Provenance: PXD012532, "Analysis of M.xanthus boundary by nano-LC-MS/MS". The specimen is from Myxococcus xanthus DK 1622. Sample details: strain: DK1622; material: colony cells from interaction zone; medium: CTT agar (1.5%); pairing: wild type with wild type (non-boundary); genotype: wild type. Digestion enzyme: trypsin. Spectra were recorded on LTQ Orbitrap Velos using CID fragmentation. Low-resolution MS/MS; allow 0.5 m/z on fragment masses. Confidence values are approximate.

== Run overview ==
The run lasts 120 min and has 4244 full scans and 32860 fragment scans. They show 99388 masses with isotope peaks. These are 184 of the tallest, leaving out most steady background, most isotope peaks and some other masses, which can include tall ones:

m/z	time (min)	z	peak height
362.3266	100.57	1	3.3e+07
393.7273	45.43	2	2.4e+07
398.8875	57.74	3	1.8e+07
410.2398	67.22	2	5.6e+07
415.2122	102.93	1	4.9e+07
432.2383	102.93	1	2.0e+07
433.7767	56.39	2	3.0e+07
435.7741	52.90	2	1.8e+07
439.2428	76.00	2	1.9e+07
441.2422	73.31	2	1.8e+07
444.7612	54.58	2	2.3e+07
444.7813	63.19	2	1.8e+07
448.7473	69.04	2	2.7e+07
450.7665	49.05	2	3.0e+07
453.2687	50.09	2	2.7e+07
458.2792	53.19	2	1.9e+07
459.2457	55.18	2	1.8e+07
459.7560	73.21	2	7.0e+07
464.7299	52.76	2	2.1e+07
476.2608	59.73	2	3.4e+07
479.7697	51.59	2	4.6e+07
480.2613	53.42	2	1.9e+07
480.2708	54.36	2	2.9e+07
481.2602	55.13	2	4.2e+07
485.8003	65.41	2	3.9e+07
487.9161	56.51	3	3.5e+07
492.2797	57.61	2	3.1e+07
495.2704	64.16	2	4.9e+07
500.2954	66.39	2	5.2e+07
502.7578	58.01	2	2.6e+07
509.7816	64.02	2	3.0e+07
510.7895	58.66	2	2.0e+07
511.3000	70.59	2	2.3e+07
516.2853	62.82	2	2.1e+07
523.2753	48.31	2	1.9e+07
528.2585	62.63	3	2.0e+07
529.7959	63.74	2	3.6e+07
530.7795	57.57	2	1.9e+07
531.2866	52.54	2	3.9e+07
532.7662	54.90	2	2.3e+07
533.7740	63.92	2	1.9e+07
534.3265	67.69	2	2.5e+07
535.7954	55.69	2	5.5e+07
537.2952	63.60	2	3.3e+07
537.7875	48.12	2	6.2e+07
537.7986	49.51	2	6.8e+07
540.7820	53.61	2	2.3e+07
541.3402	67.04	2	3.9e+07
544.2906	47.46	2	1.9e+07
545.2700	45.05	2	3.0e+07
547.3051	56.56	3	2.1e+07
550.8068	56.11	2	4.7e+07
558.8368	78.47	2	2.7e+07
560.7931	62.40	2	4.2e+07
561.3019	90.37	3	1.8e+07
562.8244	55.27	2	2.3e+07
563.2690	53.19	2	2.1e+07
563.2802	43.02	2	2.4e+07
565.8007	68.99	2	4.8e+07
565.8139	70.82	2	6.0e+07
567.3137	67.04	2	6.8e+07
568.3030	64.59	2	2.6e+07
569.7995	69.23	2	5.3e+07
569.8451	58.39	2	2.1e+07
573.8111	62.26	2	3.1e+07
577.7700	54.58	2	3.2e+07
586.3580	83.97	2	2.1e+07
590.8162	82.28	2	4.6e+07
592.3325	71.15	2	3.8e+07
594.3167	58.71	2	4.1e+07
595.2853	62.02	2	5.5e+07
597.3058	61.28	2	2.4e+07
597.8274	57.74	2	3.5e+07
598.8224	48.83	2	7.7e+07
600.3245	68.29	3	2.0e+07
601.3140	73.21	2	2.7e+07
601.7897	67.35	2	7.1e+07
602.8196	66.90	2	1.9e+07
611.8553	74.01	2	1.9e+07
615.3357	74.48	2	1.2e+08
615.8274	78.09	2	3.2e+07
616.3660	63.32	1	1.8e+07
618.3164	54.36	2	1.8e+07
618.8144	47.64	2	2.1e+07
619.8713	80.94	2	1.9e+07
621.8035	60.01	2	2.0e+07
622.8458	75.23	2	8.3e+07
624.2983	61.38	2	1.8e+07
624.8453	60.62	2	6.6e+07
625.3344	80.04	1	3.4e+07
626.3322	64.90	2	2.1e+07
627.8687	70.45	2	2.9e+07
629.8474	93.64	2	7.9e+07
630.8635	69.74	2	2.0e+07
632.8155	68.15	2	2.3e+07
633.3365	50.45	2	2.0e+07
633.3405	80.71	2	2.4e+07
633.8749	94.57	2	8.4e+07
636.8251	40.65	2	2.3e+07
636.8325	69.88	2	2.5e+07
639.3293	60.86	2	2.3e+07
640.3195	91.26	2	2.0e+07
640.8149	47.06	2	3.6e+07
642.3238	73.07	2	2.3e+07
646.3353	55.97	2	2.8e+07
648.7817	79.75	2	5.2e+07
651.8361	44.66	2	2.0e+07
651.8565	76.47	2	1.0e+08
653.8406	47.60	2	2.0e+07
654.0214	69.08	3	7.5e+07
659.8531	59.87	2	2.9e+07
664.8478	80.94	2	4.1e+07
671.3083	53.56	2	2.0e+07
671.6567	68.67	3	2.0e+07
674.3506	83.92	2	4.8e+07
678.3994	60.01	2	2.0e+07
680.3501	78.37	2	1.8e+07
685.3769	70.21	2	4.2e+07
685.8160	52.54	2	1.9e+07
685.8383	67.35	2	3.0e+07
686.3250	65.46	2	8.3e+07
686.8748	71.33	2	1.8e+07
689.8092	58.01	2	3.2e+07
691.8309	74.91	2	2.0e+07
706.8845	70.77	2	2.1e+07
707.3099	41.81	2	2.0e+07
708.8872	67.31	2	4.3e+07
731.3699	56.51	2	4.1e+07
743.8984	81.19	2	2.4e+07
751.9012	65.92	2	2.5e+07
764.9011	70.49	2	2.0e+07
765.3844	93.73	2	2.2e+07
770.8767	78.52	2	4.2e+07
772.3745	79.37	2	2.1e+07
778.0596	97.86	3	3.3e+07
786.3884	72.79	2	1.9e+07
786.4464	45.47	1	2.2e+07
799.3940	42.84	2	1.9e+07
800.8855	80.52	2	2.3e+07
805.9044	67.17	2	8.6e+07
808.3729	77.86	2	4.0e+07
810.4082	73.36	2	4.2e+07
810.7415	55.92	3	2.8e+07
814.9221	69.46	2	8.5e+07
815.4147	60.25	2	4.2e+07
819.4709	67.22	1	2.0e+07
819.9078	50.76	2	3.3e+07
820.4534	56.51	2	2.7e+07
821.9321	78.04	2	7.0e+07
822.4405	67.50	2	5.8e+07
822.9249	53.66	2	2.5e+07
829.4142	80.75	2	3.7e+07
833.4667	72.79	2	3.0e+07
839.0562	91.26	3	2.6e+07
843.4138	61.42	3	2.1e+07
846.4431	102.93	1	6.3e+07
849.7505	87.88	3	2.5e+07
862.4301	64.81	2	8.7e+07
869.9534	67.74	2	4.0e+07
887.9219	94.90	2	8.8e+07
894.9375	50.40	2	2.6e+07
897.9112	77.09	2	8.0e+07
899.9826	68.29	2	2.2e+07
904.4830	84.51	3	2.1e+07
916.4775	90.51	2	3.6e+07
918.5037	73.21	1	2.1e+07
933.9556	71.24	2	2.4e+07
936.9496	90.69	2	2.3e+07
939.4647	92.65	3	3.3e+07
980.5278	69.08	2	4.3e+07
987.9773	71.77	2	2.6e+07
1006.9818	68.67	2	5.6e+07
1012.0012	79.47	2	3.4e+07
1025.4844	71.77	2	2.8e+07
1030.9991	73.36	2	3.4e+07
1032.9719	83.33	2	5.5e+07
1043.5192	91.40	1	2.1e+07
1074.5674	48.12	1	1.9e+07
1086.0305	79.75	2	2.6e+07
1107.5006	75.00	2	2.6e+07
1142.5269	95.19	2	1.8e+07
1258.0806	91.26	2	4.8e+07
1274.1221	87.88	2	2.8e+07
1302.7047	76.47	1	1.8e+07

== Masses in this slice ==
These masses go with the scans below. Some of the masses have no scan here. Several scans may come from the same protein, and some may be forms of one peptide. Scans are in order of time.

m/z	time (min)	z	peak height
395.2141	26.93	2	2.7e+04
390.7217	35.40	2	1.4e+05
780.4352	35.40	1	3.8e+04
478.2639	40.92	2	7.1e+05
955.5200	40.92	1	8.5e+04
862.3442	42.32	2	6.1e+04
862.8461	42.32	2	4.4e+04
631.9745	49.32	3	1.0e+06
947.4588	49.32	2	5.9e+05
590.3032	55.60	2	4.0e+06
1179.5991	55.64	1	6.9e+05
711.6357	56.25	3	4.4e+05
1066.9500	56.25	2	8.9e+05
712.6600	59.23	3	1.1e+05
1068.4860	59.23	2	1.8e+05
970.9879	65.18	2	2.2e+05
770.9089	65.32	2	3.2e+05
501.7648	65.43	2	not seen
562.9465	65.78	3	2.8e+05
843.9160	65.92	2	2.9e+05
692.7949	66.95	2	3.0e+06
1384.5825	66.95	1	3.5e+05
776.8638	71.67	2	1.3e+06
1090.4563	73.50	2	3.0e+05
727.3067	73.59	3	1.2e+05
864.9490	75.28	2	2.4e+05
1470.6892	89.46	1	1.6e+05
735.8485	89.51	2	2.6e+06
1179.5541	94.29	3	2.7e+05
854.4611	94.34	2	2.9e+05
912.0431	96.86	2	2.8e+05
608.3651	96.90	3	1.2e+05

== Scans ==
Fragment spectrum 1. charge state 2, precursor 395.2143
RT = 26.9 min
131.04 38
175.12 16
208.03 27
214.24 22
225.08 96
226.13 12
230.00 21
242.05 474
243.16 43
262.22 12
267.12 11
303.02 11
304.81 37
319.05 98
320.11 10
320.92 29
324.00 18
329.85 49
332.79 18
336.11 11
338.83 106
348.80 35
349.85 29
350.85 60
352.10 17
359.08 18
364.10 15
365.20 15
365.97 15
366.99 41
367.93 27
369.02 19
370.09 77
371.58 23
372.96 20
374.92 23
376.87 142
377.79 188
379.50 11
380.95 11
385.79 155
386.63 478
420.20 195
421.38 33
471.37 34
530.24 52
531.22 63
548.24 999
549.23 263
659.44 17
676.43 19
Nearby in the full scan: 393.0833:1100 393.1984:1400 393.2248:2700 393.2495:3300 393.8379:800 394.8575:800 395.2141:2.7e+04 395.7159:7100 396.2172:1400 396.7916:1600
Fragment matches: y3 319.05, y4 420.20, y5 548.24, y6++ 338.83, b2 242.05, b3 370.09, y5-H2O 530.24, y5-NH3 531.22, b2-NH3 225.08, a2 214.24, parent-H2O++ 386.63, y4 isotope 421.38, y5 isotope 549.23
Peptide: LQQTGSR (prob. 0.99)
From: Aminotransferase, class V (MXAN_5155, Q1D215)

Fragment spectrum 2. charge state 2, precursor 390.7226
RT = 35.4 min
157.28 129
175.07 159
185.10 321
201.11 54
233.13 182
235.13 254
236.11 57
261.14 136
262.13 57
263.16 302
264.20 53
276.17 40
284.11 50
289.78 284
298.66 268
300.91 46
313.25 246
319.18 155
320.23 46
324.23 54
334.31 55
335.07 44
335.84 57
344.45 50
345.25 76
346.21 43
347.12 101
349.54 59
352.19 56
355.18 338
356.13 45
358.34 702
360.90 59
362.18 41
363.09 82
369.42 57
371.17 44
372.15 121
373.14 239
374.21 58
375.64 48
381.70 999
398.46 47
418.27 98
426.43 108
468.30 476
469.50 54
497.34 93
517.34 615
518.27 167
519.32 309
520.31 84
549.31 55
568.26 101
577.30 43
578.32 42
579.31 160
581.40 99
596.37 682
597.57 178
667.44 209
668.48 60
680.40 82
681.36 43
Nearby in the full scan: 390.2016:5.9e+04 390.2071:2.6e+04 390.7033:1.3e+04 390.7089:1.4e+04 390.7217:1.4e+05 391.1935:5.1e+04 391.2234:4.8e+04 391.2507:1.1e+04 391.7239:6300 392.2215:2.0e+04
Fragment matches: y2 284.11, y3 355.18, y4 468.30, y5 596.37, y5++ 298.66, y6 667.44, b2 185.10, b3 313.25, b4 426.43, b5 497.34, y5-NH3 579.31, a2 157.28, parent-H2O++ 381.70, y3 isotope 356.13, y4 isotope 469.50, y5 isotope 597.57, y6 isotope 668.48
Peptide: IAQLAQH (prob. 0.95)
From: Aminotransferase, class V (MXAN_5155, Q1D215)

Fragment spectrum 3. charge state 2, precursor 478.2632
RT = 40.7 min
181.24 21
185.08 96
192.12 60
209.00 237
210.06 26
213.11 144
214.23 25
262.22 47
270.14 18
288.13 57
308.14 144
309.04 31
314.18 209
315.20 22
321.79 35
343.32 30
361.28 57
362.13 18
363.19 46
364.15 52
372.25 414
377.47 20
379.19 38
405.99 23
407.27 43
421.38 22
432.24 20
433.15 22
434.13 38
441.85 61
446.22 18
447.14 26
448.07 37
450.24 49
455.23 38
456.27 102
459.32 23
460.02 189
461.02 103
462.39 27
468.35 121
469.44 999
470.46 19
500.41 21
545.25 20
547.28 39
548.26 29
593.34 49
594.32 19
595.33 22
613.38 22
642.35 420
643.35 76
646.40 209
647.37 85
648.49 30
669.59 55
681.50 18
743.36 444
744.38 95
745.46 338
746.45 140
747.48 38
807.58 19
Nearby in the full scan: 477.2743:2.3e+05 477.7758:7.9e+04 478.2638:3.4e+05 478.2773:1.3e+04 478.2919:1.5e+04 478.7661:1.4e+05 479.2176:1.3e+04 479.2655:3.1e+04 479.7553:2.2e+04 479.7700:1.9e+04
Fragment matches: y3 343.32, y5 545.25, y6 642.35, y7 743.36, y7++ 372.25, b2 213.11, b3 314.18, b6 613.38, b6-H2O 595.33, a2 185.08, parent-H2O++ 469.44, y6 isotope 643.35, y7 isotope 744.38
Peptide: LVTPSDPAR (prob. 0.95)
From: Aminotransferase, class V (MXAN_5155, Q1D215)

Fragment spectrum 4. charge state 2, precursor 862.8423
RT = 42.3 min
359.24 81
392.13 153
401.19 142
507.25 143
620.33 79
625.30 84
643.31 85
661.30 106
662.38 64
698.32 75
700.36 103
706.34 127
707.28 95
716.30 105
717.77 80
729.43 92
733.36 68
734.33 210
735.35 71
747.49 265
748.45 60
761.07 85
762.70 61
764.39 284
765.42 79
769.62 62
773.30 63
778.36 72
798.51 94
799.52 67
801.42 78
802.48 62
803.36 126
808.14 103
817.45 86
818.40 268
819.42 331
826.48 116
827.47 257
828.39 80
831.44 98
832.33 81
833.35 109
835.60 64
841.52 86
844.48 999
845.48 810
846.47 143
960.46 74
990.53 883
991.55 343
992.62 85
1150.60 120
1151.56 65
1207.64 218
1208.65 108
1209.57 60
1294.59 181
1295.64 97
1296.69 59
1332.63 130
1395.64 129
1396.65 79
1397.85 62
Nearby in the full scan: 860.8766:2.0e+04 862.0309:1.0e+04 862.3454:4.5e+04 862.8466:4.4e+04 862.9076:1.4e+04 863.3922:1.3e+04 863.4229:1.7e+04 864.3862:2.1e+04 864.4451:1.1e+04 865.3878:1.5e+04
Fragment matches: y3 392.13, y4 507.25, y5 620.33, y7 764.39, y9 990.53, y10 1150.60, y11 1207.64, y12 1294.59, y13 1395.64, y13++ 698.32, y14++ 778.36, b7 734.33, b8 831.44, b9 960.46, b13 1332.63, b7-H2O 716.30, a7 706.34, a8 803.36, b7 isotope 735.35, y7 isotope 765.42, y9 isotope 991.55, y10 isotope 1151.56, y11 isotope 1208.65, y12 isotope 1295.64, y13 isotope 1396.65
Peptide: APC(+57.02)TSGC(+57.02)PEGSIDC(+57.02)GR picked at isotope +1 (prob. 0.99)
From: Uncharacterized protein (MXAN_5635, Q1D0P9)

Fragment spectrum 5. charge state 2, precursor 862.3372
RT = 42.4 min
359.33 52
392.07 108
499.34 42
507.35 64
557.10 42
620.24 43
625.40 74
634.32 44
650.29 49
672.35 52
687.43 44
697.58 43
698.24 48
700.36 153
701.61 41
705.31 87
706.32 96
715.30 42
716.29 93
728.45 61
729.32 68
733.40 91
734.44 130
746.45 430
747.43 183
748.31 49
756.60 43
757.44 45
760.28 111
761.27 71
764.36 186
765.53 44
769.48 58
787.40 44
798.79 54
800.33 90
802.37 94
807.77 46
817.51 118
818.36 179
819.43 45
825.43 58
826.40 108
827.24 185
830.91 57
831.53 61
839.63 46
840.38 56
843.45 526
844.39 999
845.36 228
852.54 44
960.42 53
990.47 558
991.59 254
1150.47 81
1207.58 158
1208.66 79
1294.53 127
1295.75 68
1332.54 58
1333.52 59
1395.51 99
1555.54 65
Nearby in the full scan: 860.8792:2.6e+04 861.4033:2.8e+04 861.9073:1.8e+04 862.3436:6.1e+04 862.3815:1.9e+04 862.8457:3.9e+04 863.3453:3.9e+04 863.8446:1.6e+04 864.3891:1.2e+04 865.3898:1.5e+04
Fragment matches: y3 392.07, y4 507.35, y5 620.24, y7 764.36, y9 990.47, y10 1150.47, y11 1207.58, y12 1294.53, y13 1395.51, y13++ 698.24, y14 1555.54, y15++ 827.24, b7 734.44, b9 960.42, b13 1332.54, y7-H2O 746.45, b5-H2O 499.34, b7-H2O 716.29, a7 706.32, y7-H2O isotope 747.43, y7 isotope 765.53, y9 isotope 991.59, y11 isotope 1208.66, b13 isotope 1333.52
Peptide: APC(+57.02)TSGC(+57.02)PEGSIDC(+57.02)GR (prob. 0.90)
From: Uncharacterized protein (MXAN_5635, Q1D0P9)

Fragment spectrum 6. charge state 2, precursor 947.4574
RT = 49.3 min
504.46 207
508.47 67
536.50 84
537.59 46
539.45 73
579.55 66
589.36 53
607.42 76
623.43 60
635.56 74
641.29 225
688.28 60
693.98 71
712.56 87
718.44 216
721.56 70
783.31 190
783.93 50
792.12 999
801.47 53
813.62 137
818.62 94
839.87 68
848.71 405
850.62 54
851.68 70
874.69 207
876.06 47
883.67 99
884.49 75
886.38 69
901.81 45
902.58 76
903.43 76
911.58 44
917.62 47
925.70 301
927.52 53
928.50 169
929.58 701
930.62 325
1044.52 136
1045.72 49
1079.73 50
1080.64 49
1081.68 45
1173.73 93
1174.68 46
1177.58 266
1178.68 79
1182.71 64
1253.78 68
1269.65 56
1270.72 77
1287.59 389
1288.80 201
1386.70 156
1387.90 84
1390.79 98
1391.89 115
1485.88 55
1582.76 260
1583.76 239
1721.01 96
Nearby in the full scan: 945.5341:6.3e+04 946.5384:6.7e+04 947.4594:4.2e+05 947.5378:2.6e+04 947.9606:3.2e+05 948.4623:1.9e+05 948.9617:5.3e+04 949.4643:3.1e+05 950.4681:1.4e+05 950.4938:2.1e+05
Fragment matches: y5 504.46, y6 641.29, y7 712.56, y8 813.62, y10 1044.52, y11 1173.73, y12 1287.59, y13 1386.70, y13++ 693.98, y14 1485.88, y15 1582.76, y15++ 792.12, y16++ 848.71, b5 508.47, b6 607.42, b7 721.56, b8 850.62, b11 1182.71, b12 1253.78, b13 1390.79, b17++ 874.69, y6-H2O 623.43, y12-H2O 1269.65, y12-NH3 1270.72, b6-H2O 589.36, a6 579.55, y10 isotope 1045.72, y11 isotope 1174.68, y15 isotope 1583.76
Peptide: TPLPVVNEC(+57.02)ATAHGGQDK (prob. 0.99)
From: Lipoprotein (MXAN_2660, Q1D8Z4)

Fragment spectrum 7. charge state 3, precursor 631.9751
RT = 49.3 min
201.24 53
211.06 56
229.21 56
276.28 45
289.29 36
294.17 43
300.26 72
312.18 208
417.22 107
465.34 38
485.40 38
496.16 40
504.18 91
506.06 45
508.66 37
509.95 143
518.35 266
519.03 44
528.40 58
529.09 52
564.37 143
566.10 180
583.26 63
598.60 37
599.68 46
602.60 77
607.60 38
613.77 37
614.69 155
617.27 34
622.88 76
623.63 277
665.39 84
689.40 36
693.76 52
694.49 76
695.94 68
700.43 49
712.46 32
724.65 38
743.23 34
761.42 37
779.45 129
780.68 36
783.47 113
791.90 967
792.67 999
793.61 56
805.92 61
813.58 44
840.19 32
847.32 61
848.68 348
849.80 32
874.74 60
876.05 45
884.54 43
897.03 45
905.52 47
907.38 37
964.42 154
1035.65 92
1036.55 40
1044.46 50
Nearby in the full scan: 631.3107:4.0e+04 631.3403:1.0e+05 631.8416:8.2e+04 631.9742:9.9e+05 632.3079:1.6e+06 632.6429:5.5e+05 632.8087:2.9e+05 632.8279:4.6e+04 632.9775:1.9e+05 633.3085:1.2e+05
Same neutral mass as scan 6, in a different charge state and at about the same time. The peaks in common include that scan's y5, y7, y10, y15++ and y16++.
Fragment matches: y5 504.18, y7 712.46, y9 884.54, y10 1044.46, y15++ 791.90, y16++ 848.68, y16+++ 566.10, y17++ 897.03, b3 312.18, b13++ 695.94, b3-H2O 294.17
Peptide: TPLPVVNEC(+57.02)ATAHGGQDK (prob. 0.99)
From: Lipoprotein (MXAN_2660, Q1D8Z4)

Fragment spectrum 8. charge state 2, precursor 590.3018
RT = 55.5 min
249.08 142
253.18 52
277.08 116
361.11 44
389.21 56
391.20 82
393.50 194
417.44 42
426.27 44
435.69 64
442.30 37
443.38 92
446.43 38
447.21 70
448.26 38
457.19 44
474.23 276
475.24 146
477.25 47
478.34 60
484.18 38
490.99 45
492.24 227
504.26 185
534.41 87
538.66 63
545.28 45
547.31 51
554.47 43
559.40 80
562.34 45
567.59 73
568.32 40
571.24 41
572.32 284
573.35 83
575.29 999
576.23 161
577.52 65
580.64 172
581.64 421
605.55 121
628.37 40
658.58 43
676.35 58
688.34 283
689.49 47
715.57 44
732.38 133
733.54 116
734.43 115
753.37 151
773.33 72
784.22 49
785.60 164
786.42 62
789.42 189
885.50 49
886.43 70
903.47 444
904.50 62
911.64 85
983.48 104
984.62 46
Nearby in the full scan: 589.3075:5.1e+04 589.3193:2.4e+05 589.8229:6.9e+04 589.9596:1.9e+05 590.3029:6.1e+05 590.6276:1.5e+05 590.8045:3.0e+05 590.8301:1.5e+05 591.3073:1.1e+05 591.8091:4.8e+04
Fragment matches: y3 389.21, y4 504.26, y5 575.29, y6 688.34, y7 789.42, y8 903.47, b2 277.08, b3 391.20, b4 492.24, b6 676.35, y8-H2O 885.50, y8-NH3 886.43, y8-H2O++ 443.38, b4-H2O 474.23, b7-H2O 773.33, a2 249.08, parent-H2O++ 581.64, y5 isotope 576.23, y6 isotope 689.49, y8 isotope 904.50
Peptide: IYNTIADVDR (prob. 0.99)
From: Aminotransferase, class V (MXAN_5155, Q1D215)

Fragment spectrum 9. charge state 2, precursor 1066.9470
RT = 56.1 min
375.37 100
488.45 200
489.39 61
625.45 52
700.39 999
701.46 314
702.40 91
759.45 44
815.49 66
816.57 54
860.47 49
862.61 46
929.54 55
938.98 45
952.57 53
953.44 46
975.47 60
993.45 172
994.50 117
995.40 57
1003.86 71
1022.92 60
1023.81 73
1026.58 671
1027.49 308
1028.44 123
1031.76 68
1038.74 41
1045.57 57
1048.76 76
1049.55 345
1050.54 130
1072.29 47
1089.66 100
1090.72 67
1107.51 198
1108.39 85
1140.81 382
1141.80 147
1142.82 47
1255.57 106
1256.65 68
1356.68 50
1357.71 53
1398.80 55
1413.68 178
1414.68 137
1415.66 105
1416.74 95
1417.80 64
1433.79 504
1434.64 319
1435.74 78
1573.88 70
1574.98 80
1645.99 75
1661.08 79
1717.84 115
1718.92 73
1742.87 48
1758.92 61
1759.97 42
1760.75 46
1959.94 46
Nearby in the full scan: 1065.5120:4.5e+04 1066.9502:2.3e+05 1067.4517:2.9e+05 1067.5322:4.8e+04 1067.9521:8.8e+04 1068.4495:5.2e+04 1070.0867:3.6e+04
Fragment matches: y3 375.37, y4 488.45, y6 700.39, y7 815.49, y8 929.54, y9 1026.58, y10 1140.81, y11 1255.57, y12 1356.68, y13 1413.68, y14 1573.88, y16 1717.84, y17++ 952.57, y19++ 1031.76, b10 993.45, b11 1107.51, b14 1433.79, b17 1758.92, b8-H2O 759.45, b9-H2O 860.47, b10-H2O 975.47, b11-H2O 1089.66, y4 isotope 489.39, y6 isotope 701.46, b10 isotope 994.50, y9 isotope 1027.49, b11-H2O isotope 1090.72, b11 isotope 1108.39, y10 isotope 1141.80, y11 isotope 1256.65, y12 isotope 1357.71, y13 isotope 1414.68, b14 isotope 1434.64, y14 isotope 1574.98, y16 isotope 1718.92, b17 isotope 1759.97
Peptide: AGTWGSC(+57.02)GTDNPNDPDIAER (prob. 0.99)
From: Lipoprotein (MXAN_2660, Q1D8Z4)

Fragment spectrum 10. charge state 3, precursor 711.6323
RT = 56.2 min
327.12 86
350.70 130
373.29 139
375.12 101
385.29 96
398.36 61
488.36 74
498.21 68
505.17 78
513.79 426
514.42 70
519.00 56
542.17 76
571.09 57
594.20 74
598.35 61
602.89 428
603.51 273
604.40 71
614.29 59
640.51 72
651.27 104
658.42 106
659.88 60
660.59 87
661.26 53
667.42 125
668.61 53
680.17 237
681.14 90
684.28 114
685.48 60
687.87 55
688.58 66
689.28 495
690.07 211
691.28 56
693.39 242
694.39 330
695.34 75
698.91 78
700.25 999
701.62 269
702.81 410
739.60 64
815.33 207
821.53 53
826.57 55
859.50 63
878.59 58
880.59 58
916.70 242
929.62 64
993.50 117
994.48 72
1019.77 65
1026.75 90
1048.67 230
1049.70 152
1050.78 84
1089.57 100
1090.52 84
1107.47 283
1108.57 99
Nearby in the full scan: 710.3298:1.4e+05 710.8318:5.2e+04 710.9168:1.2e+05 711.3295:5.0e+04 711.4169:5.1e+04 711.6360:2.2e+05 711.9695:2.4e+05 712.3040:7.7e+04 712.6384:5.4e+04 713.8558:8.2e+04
Same neutral mass as scan 9, in a different charge state and at about the same time. Recurring here: that scan's b10, b11, y3, y6 and y7.
Fragment matches: y3 375.12, y6 700.25, y6++ 350.70, y7 815.33, y9++ 513.79, y16++ 859.50, b10 993.50, b11 1107.47, b12++ 602.89, b13++ 659.88, b6-H2O 542.17, b10 isotope 994.48, b11 isotope 1108.57
Peptide: AGTWGSC(+57.02)GTDNPNDPDIAER (prob. 0.99)
From: Lipoprotein (MXAN_2660, Q1D8Z4)

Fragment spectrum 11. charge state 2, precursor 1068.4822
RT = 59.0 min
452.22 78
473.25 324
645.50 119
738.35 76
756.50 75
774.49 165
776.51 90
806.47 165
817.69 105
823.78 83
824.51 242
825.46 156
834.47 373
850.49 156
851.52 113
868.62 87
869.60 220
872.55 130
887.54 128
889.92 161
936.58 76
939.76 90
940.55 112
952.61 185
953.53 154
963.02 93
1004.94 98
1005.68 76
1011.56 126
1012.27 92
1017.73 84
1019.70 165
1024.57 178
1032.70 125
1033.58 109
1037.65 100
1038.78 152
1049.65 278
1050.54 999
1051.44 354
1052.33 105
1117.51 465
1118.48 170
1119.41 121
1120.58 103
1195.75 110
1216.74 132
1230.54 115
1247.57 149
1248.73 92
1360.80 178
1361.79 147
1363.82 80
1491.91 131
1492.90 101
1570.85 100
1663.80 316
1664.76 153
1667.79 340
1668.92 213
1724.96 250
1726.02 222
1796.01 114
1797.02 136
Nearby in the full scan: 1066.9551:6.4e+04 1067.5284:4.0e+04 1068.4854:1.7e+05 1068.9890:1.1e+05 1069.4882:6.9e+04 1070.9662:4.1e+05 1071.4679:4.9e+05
Fragment matches: y4 473.25, y7 774.49, y9 1005.68, y11 1247.57, y12 1360.80, y14 1570.85, y15 1667.79, y15++ 834.47, y16 1724.96, y17 1796.01, y18++ 963.02, y19++ 1011.56, b8 776.51, b10 1017.73, b14 1491.91, b16 1663.80, y7-H2O 756.50, y11-NH3 1230.54, b5-NH3 452.22, b9-NH3 872.55, y6 or b7-H2O 645.50, y11 isotope 1248.73, y12 isotope 1361.79, b14 isotope 1492.90, b16 isotope 1664.76, y15 isotope 1668.92, y16 isotope 1726.02, y17 isotope 1797.02
Peptide: NPEAGPPLLQNC(+57.02)AEGDPNDK (prob. 0.99)
From: Lipoprotein (MXAN_2660, Q1D8Z4)

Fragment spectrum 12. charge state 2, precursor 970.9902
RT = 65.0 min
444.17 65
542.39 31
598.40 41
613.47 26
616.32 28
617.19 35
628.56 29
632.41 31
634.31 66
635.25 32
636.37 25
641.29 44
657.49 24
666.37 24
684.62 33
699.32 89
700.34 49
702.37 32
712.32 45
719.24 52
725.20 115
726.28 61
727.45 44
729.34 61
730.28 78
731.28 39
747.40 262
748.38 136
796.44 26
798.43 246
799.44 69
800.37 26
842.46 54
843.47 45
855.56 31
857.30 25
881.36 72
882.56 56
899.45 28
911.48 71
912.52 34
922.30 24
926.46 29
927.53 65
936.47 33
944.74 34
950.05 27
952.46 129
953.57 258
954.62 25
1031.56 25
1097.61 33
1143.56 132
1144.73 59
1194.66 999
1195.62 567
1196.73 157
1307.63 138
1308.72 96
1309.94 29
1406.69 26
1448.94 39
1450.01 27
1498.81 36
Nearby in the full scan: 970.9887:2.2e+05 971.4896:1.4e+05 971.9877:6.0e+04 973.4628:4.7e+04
Fragment matches: y4 444.17, y7 798.43, y8 911.48, y10 1097.61, y11 1194.66, y12 1307.63, y13 1406.69, y15++ 796.44, b6 634.31, b7 747.40, b11 1143.56, b6-H2O 616.32, b6-NH3 617.19, b7-H2O 729.34, b7-NH3 730.28, b6 isotope 635.25, b7-NH3 isotope 731.28, b7 isotope 748.38, y7 isotope 799.44, y8 isotope 912.52, b11 isotope 1144.73, y11 isotope 1195.62, y12 isotope 1308.72
Peptide: YADGQVIPGELPQEPATR (prob. 0.90)
From: Lipoprotein (MXAN_2660, Q1D8Z4)

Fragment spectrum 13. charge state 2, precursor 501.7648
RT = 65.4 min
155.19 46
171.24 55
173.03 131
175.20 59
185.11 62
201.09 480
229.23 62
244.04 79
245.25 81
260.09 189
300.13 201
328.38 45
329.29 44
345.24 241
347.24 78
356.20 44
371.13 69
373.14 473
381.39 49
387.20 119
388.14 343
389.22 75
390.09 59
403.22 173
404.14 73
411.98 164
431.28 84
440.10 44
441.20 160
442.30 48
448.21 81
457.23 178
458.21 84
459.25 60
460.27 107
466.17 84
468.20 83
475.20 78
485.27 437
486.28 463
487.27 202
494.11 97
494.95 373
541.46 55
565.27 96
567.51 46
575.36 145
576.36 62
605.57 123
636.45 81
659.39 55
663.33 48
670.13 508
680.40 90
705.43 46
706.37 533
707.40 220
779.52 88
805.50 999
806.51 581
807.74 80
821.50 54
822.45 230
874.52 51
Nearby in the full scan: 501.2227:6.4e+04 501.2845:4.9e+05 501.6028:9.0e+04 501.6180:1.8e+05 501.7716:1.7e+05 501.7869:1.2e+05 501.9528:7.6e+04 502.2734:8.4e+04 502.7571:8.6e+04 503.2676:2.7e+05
Fragment matches: -
Peptide: no peptide assigned

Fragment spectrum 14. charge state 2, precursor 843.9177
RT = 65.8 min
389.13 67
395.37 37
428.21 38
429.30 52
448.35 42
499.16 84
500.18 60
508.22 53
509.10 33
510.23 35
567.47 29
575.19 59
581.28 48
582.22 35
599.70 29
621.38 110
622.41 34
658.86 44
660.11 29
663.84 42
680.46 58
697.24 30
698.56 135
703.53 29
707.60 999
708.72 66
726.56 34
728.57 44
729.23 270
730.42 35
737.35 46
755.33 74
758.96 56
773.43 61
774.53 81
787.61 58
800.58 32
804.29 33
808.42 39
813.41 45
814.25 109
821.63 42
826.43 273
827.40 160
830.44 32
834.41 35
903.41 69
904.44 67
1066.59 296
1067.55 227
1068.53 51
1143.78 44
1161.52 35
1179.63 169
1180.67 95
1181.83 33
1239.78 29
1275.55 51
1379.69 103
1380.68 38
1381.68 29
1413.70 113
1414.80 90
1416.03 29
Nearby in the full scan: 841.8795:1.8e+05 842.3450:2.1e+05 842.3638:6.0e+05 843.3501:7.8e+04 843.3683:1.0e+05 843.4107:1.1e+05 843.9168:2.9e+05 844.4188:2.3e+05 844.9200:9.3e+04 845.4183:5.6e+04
Against scan 8, the neutral mass is about 507.23 Da heavier. The peaks in common include that scan's y3, y5 and y8.
Fragment matches: y3 389.13, y5 575.19, y7++ 395.37, y8 903.41, y9 1066.59, y10 1179.63, y11++ 658.86, y12 1413.70, y12++ 707.60, b4 508.22, b5 621.38, y10-H2O 1161.52, y12-H2O++ 698.56, b12-H2O 1379.69, b5 isotope 622.41, y9 isotope 1067.55, y10 isotope 1180.67, y12 isotope 1414.80
Peptide: LC(+57.02)PHIYNTIADVDR (prob. 0.99)
From: Aminotransferase, class V (MXAN_5155, Q1D215)

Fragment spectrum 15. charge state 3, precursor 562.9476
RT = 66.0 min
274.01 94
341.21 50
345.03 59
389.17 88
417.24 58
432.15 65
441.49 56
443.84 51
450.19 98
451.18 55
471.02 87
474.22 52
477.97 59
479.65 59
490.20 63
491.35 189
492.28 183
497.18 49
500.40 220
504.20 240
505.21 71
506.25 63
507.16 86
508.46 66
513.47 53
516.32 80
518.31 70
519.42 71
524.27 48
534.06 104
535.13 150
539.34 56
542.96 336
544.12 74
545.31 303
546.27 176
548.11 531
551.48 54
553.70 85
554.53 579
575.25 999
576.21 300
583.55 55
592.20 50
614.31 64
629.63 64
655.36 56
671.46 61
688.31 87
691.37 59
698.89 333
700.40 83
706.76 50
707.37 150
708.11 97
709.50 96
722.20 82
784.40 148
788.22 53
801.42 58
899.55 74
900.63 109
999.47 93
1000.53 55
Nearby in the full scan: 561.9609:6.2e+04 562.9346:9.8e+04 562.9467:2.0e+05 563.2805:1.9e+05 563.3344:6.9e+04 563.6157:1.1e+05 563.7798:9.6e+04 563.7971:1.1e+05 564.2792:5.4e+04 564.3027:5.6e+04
Same neutral mass as scan 14, in a different charge state and at about the same time. Shared peaks include that scan's y3, y5 and y12++.
Fragment matches: y3 389.17, y4 504.20, y5 575.25, y6 688.31, y9++ 534.06, y12++ 707.37, b2 274.01, b6 784.40, b7++ 450.19, b8 999.47, b8++ 500.40, b10++ 592.20, b4-H2O 490.20, b8-H2O++ 491.35, y4 isotope 505.21, y5 isotope 576.21, b8 isotope 1000.53
Peptide: LC(+57.02)PHIYNTIADVDR (prob. 0.99)
From: Aminotransferase, class V (MXAN_5155, Q1D215)

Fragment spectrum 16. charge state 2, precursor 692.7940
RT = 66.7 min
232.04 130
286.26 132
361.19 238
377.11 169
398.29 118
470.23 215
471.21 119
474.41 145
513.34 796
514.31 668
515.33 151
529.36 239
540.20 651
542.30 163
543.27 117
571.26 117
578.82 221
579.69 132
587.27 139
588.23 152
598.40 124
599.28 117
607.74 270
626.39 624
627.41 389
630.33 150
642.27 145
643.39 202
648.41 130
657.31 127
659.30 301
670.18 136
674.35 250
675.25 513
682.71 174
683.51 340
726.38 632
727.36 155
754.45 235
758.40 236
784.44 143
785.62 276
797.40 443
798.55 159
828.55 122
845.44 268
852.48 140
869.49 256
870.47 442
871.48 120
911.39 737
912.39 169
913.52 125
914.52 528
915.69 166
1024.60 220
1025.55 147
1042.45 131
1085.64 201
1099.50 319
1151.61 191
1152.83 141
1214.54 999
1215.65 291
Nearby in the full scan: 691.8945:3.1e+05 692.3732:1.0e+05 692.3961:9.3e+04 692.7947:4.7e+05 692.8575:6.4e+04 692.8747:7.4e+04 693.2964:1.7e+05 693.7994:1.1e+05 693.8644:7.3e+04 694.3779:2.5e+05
Fragment matches: y3 377.11, y4 540.20, y5 726.38, y6 797.40, y7 911.39, y8 1042.45, y9 1099.50, y10 1214.54, y10++ 607.74, y11++ 657.31, b3 286.26, b6 588.23, b7 659.30, b8 845.44, b6-NH3 571.26, b7-NH3 642.27, parent-H2O++ 683.51, y5 isotope 727.36, y6 isotope 798.55, y7 isotope 912.39, y10 isotope 1215.65
Peptide: AVDGMNAWYDDK (prob. 0.99)
From: Aminotransferase, class V (MXAN_5155, Q1D215)

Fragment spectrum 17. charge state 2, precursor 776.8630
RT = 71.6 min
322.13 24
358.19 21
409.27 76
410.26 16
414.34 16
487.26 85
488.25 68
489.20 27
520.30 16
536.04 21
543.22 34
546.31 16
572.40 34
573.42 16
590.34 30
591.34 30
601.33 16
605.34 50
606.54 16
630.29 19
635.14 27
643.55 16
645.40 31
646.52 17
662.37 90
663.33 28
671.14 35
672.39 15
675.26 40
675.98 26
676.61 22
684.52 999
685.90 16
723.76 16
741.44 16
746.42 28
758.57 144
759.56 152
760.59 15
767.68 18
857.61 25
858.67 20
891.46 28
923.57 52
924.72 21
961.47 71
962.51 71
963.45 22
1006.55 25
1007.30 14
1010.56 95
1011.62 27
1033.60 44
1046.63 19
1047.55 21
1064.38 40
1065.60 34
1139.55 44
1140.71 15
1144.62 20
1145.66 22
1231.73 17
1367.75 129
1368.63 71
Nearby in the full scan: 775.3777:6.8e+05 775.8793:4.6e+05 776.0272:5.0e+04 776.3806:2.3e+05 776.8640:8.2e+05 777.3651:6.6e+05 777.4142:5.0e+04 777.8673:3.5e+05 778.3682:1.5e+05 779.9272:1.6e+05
Fragment matches: y2 322.13, y3 409.27, y5 605.34, y6 662.37, y8 923.57, y9 1010.56, y10 1139.55, y12 1367.75, y12++ 684.52, b5 543.22, b6 630.29, b8 891.46, b11 1144.62, y6-NH3 645.40, y7-H2O 758.57, y3 isotope 410.26, y6-NH3 isotope 646.52, y6 isotope 663.33, y8 isotope 924.72, y9 isotope 1011.62, y10 isotope 1140.71, y12 isotope 1368.63
Peptide: GQPMESFNGPVSFR (prob. 0.99)
From: Lipoprotein (MXAN_2660, Q1D8Z4)

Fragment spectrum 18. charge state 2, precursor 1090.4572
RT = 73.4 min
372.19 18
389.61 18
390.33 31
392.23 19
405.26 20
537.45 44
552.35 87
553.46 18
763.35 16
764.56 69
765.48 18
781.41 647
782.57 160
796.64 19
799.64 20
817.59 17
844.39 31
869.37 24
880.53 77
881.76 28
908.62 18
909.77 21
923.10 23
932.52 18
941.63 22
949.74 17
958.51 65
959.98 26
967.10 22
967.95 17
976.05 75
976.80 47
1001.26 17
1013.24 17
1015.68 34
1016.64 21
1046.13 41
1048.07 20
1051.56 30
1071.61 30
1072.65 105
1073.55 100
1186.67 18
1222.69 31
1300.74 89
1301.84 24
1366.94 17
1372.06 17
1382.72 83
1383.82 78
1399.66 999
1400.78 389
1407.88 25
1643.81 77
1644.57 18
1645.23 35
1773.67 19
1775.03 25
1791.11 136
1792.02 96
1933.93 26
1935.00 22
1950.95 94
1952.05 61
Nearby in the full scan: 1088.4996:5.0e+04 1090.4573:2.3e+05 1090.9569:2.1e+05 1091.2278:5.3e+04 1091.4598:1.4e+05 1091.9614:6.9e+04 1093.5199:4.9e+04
Fragment matches: y3 390.33, y4 537.45, y6 781.41, y7 880.53, y9 1051.56, y11 1222.69, y13 1407.88, b7 844.39, b8 958.51, b11 1186.67, b12 1300.74, b13 1399.66, b15 1643.81, b17 1950.95, b17++ 976.05, y6-NH3 764.56, b8-NH3 941.63, b13-NH3 1382.72, y6-NH3 isotope 765.48, y6 isotope 782.57, b12 isotope 1301.84, b13-NH3 isotope 1383.82, b13 isotope 1400.78, b17 isotope 1952.05
Peptide: VFHNC(+57.02)DANGNGNVPFFC(+57.02)PN (prob. 0.99)
From: Lipoprotein (MXAN_2660, Q1D8Z4)

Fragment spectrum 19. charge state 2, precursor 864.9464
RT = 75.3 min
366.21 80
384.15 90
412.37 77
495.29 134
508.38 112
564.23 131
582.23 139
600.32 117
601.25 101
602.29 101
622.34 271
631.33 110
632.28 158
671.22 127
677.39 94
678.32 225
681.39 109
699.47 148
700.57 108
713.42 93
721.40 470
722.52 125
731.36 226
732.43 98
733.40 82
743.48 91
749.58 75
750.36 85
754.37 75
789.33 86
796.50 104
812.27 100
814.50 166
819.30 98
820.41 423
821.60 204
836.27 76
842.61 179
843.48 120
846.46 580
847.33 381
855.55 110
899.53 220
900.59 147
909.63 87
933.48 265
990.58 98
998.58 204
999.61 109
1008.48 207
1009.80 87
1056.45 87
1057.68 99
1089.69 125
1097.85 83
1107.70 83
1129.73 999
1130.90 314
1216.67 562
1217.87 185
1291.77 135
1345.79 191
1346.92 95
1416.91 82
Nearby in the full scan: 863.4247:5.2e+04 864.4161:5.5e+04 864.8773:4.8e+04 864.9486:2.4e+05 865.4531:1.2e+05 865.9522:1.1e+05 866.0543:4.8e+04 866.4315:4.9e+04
Fragment matches: y4 508.38, y5 622.34, y6 721.40, y7 820.41, y8 933.48, y10 1129.73, y11 1216.67, y12 1345.79, y13 1416.91, y16++ 814.50, b5 384.15, b7 600.32, b9 796.50, b10 909.63, b11 1008.48, b12 1107.70, b5-H2O 366.21, b6-H2O 495.29, b7-H2O 582.23, b11-H2O 990.58, b12-H2O 1089.69, y6 isotope 722.52, y7 isotope 821.60, y10 isotope 1130.90, y12 isotope 1346.92
Peptide: TPGGAESPVLVVNGFER (prob. 0.99)
From: N-acetylmuramoyl-L-alanine amidase (MXAN_2814, Q1D8J2)

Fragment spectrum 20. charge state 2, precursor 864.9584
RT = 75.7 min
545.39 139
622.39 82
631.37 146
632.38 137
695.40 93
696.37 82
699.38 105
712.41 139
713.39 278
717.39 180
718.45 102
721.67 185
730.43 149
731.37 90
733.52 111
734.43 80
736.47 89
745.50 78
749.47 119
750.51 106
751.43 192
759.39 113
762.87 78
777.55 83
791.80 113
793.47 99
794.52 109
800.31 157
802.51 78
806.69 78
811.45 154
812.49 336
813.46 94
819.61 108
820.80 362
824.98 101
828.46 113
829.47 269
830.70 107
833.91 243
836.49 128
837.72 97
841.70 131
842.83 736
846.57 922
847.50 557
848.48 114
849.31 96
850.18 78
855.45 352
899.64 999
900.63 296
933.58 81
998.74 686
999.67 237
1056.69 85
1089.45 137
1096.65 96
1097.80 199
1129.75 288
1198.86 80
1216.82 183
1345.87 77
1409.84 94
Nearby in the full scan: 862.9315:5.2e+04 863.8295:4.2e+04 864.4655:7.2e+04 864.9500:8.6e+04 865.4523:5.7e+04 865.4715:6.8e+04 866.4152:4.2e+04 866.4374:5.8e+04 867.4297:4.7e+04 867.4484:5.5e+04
Same precursor as scan 19 and at about the same time. The peaks in common include scan 19's y5, y6, y7, y8, y10, y11 and y12.
Fragment matches: y5 622.39, y6 721.67, y7 820.80, y8 933.58, y10 1129.75, y11 1216.82, y12 1345.87, y7-H2O 802.51, y11-H2O 1198.86, parent-H2O++ 855.45
Peptide: TPGGAESPVLVVNGFER (prob. 0.90)
From: N-acetylmuramoyl-L-alanine amidase (MXAN_2814, Q1D8J2)

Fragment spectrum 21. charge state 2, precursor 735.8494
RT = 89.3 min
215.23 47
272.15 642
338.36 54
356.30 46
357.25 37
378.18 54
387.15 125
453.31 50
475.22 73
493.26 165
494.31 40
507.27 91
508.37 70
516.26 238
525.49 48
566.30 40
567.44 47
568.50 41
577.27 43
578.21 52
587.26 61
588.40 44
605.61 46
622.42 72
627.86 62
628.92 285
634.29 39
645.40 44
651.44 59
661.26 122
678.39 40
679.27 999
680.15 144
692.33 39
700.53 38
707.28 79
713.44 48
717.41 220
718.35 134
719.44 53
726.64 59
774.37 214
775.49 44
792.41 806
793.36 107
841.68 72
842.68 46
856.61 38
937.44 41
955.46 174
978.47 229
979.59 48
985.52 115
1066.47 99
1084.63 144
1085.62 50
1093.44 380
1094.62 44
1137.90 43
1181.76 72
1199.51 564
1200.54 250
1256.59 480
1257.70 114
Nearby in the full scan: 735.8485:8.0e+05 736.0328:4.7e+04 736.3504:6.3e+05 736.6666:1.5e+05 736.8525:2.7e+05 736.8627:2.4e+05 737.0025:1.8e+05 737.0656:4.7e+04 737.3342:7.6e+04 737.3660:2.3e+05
Fragment matches: y2 272.15, y3 387.15, y4 516.26, y5 679.27, y6 792.41, y7 978.47, y8 1093.44, y9 1256.59, y9++ 628.92, b2 215.23, b3 378.18, b4 493.26, b7 955.46, b8 1084.63, b9 1199.51, b4-H2O 475.22, b7-H2O 937.44, b8-H2O 1066.47, b5-H2O or y5-H2O 661.26, b6-H2O or y6-H2O 774.37, b4 isotope 494.31, y5 isotope 680.15, y6 isotope 793.36, y7 isotope 979.59, b8 isotope 1085.62, y8 isotope 1094.62, b9 isotope 1200.54, y9 isotope 1257.70
Peptide: TLYDWLYEDPR (prob. 0.99)
From: Aminotransferase, class V (MXAN_5155, Q1D215)

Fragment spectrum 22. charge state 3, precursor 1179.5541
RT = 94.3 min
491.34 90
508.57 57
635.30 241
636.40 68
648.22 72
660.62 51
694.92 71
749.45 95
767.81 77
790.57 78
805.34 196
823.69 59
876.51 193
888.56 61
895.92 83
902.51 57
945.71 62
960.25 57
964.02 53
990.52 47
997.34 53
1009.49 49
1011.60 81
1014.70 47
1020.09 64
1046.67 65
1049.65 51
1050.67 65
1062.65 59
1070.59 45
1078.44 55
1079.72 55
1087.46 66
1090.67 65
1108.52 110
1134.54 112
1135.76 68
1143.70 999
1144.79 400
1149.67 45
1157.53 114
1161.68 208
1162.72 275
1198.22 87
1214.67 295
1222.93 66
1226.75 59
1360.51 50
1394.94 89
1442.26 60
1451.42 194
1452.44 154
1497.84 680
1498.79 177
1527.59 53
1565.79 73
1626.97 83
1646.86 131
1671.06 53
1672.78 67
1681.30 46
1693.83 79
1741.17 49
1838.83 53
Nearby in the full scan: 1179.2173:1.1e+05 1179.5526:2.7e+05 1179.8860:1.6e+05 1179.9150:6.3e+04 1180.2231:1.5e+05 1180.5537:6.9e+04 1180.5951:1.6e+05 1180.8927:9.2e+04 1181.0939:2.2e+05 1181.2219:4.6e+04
Fragment matches: -
Peptide: unassigned

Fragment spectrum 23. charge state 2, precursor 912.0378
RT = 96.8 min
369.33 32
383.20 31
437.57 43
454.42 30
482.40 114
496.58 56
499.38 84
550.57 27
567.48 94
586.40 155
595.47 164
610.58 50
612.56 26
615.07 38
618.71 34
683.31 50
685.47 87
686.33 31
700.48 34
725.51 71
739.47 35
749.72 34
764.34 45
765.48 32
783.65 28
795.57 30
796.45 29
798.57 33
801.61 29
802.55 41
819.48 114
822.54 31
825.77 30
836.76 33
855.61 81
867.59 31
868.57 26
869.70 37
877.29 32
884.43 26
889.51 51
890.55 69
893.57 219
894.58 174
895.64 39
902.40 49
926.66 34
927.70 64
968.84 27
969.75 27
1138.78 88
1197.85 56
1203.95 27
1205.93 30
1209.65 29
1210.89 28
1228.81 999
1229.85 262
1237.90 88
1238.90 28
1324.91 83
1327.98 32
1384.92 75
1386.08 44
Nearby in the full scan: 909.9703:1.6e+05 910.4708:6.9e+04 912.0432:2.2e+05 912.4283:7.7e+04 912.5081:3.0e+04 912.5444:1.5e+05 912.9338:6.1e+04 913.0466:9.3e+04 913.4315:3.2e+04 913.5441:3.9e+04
Fragment matches: y4 499.38, y5 586.40, y6 685.47, y7 798.57, y8 855.61, y11 1228.81, y11++ 615.07, y13 1384.92, b5 496.58, b6 595.47, b11 1138.78, b12 1237.90, b13 1324.91, y4-NH3 482.40, a6 567.48, y6 isotope 686.33, y11 isotope 1229.85, b12 isotope 1238.90, y13 isotope 1386.08
Peptide: VLLLGVPFEGIVSPVQR (prob. 0.99)
From: N-acetylmuramoyl-L-alanine amidase (MXAN_2814, Q1D8J2)

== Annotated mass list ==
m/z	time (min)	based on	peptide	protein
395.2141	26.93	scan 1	LQQTGSR	Aminotransferase, class V (Q1D215)
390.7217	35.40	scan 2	IAQLAQH	Aminotransferase, class V (Q1D215)
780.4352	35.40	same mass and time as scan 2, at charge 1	IAQLAQH	Aminotransferase, class V (Q1D215)
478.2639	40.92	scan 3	LVTPSDPAR	Aminotransferase, class V (Q1D215)
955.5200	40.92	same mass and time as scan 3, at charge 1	LVTPSDPAR	Aminotransferase, class V (Q1D215)
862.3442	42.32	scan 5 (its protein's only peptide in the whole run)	APC(+57.02)TSGC(+57.02)PEGSIDC(+57.02)GR	Uncharacterized protein (Q1D0P9) (rests on one peptide)
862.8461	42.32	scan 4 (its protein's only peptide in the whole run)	APC(+57.02)TSGC(+57.02)PEGSIDC(+57.02)GR picked at isotope +1	Uncharacterized protein (Q1D0P9) (rests on one peptide)
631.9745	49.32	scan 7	TPLPVVNEC(+57.02)ATAHGGQDK	Lipoprotein (Q1D8Z4)
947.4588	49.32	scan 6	TPLPVVNEC(+57.02)ATAHGGQDK	Lipoprotein (Q1D8Z4)
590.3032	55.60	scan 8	IYNTIADVDR	Aminotransferase, class V (Q1D215)
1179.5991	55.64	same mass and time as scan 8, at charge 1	IYNTIADVDR	Aminotransferase, class V (Q1D215)
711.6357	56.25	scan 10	AGTWGSC(+57.02)GTDNPNDPDIAER	Lipoprotein (Q1D8Z4)
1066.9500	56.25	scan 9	AGTWGSC(+57.02)GTDNPNDPDIAER	Lipoprotein (Q1D8Z4)
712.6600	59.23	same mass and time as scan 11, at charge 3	NPEAGPPLLQNC(+57.02)AEGDPNDK	Lipoprotein (Q1D8Z4)
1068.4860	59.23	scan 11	NPEAGPPLLQNC(+57.02)AEGDPNDK	Lipoprotein (Q1D8Z4)
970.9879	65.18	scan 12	YADGQVIPGELPQEPATR	Lipoprotein (Q1D8Z4)
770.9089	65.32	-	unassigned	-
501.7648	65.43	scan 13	unassigned	-
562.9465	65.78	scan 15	LC(+57.02)PHIYNTIADVDR	Aminotransferase, class V (Q1D215)
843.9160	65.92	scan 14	LC(+57.02)PHIYNTIADVDR	Aminotransferase, class V (Q1D215)
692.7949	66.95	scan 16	AVDGMNAWYDDK	Aminotransferase, class V (Q1D215)
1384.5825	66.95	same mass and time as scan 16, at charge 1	AVDGMNAWYDDK	Aminotransferase, class V (Q1D215)
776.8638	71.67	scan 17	GQPMESFNGPVSFR	Lipoprotein (Q1D8Z4)
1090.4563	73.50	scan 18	VFHNC(+57.02)DANGNGNVPFFC(+57.02)PN	Lipoprotein (Q1D8Z4)
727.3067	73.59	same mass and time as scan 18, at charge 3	VFHNC(+57.02)DANGNGNVPFFC(+57.02)PN	Lipoprotein (Q1D8Z4)
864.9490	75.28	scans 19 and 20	TPGGAESPVLVVNGFER	N-acetylmuramoyl-L-alanine amidase (Q1D8J2)
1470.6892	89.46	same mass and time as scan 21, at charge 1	TLYDWLYEDPR	Aminotransferase, class V (Q1D215)
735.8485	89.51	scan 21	TLYDWLYEDPR	Aminotransferase, class V (Q1D215)
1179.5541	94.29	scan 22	unassigned	-
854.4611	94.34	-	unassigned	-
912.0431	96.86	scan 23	VLLLGVPFEGIVSPVQR	N-acetylmuramoyl-L-alanine amidase (Q1D8J2)
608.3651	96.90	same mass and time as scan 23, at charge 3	VLLLGVPFEGIVSPVQR	N-acetylmuramoyl-L-alanine amidase (Q1D8J2)

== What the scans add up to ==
- Scans 1, 2, 3, 8, 14, 15, 16 and 21: 7 peptides of Aminotransferase, class V (MXAN_5155, Q1D215). These scans cover residues 374-380, 385-391, 394-402, 419-429 and 443-468 of its 470 residues.
- Scans 6, 7, 9, 10, 11, 12, 17 and 18: 6 peptides of Lipoprotein (MXAN_2660, Q1D8Z4). These scans cover residues 43-60, 93-106, 154-171, 213-232, 392-410 and 413-432 of its 656 residues.
- Scans 19, 20 and 23: 2 peptides of N-acetylmuramoyl-L-alanine amidase (MXAN_2814, Q1D8J2). These scans cover residues 527-543 and 744-760 of its 867 residues.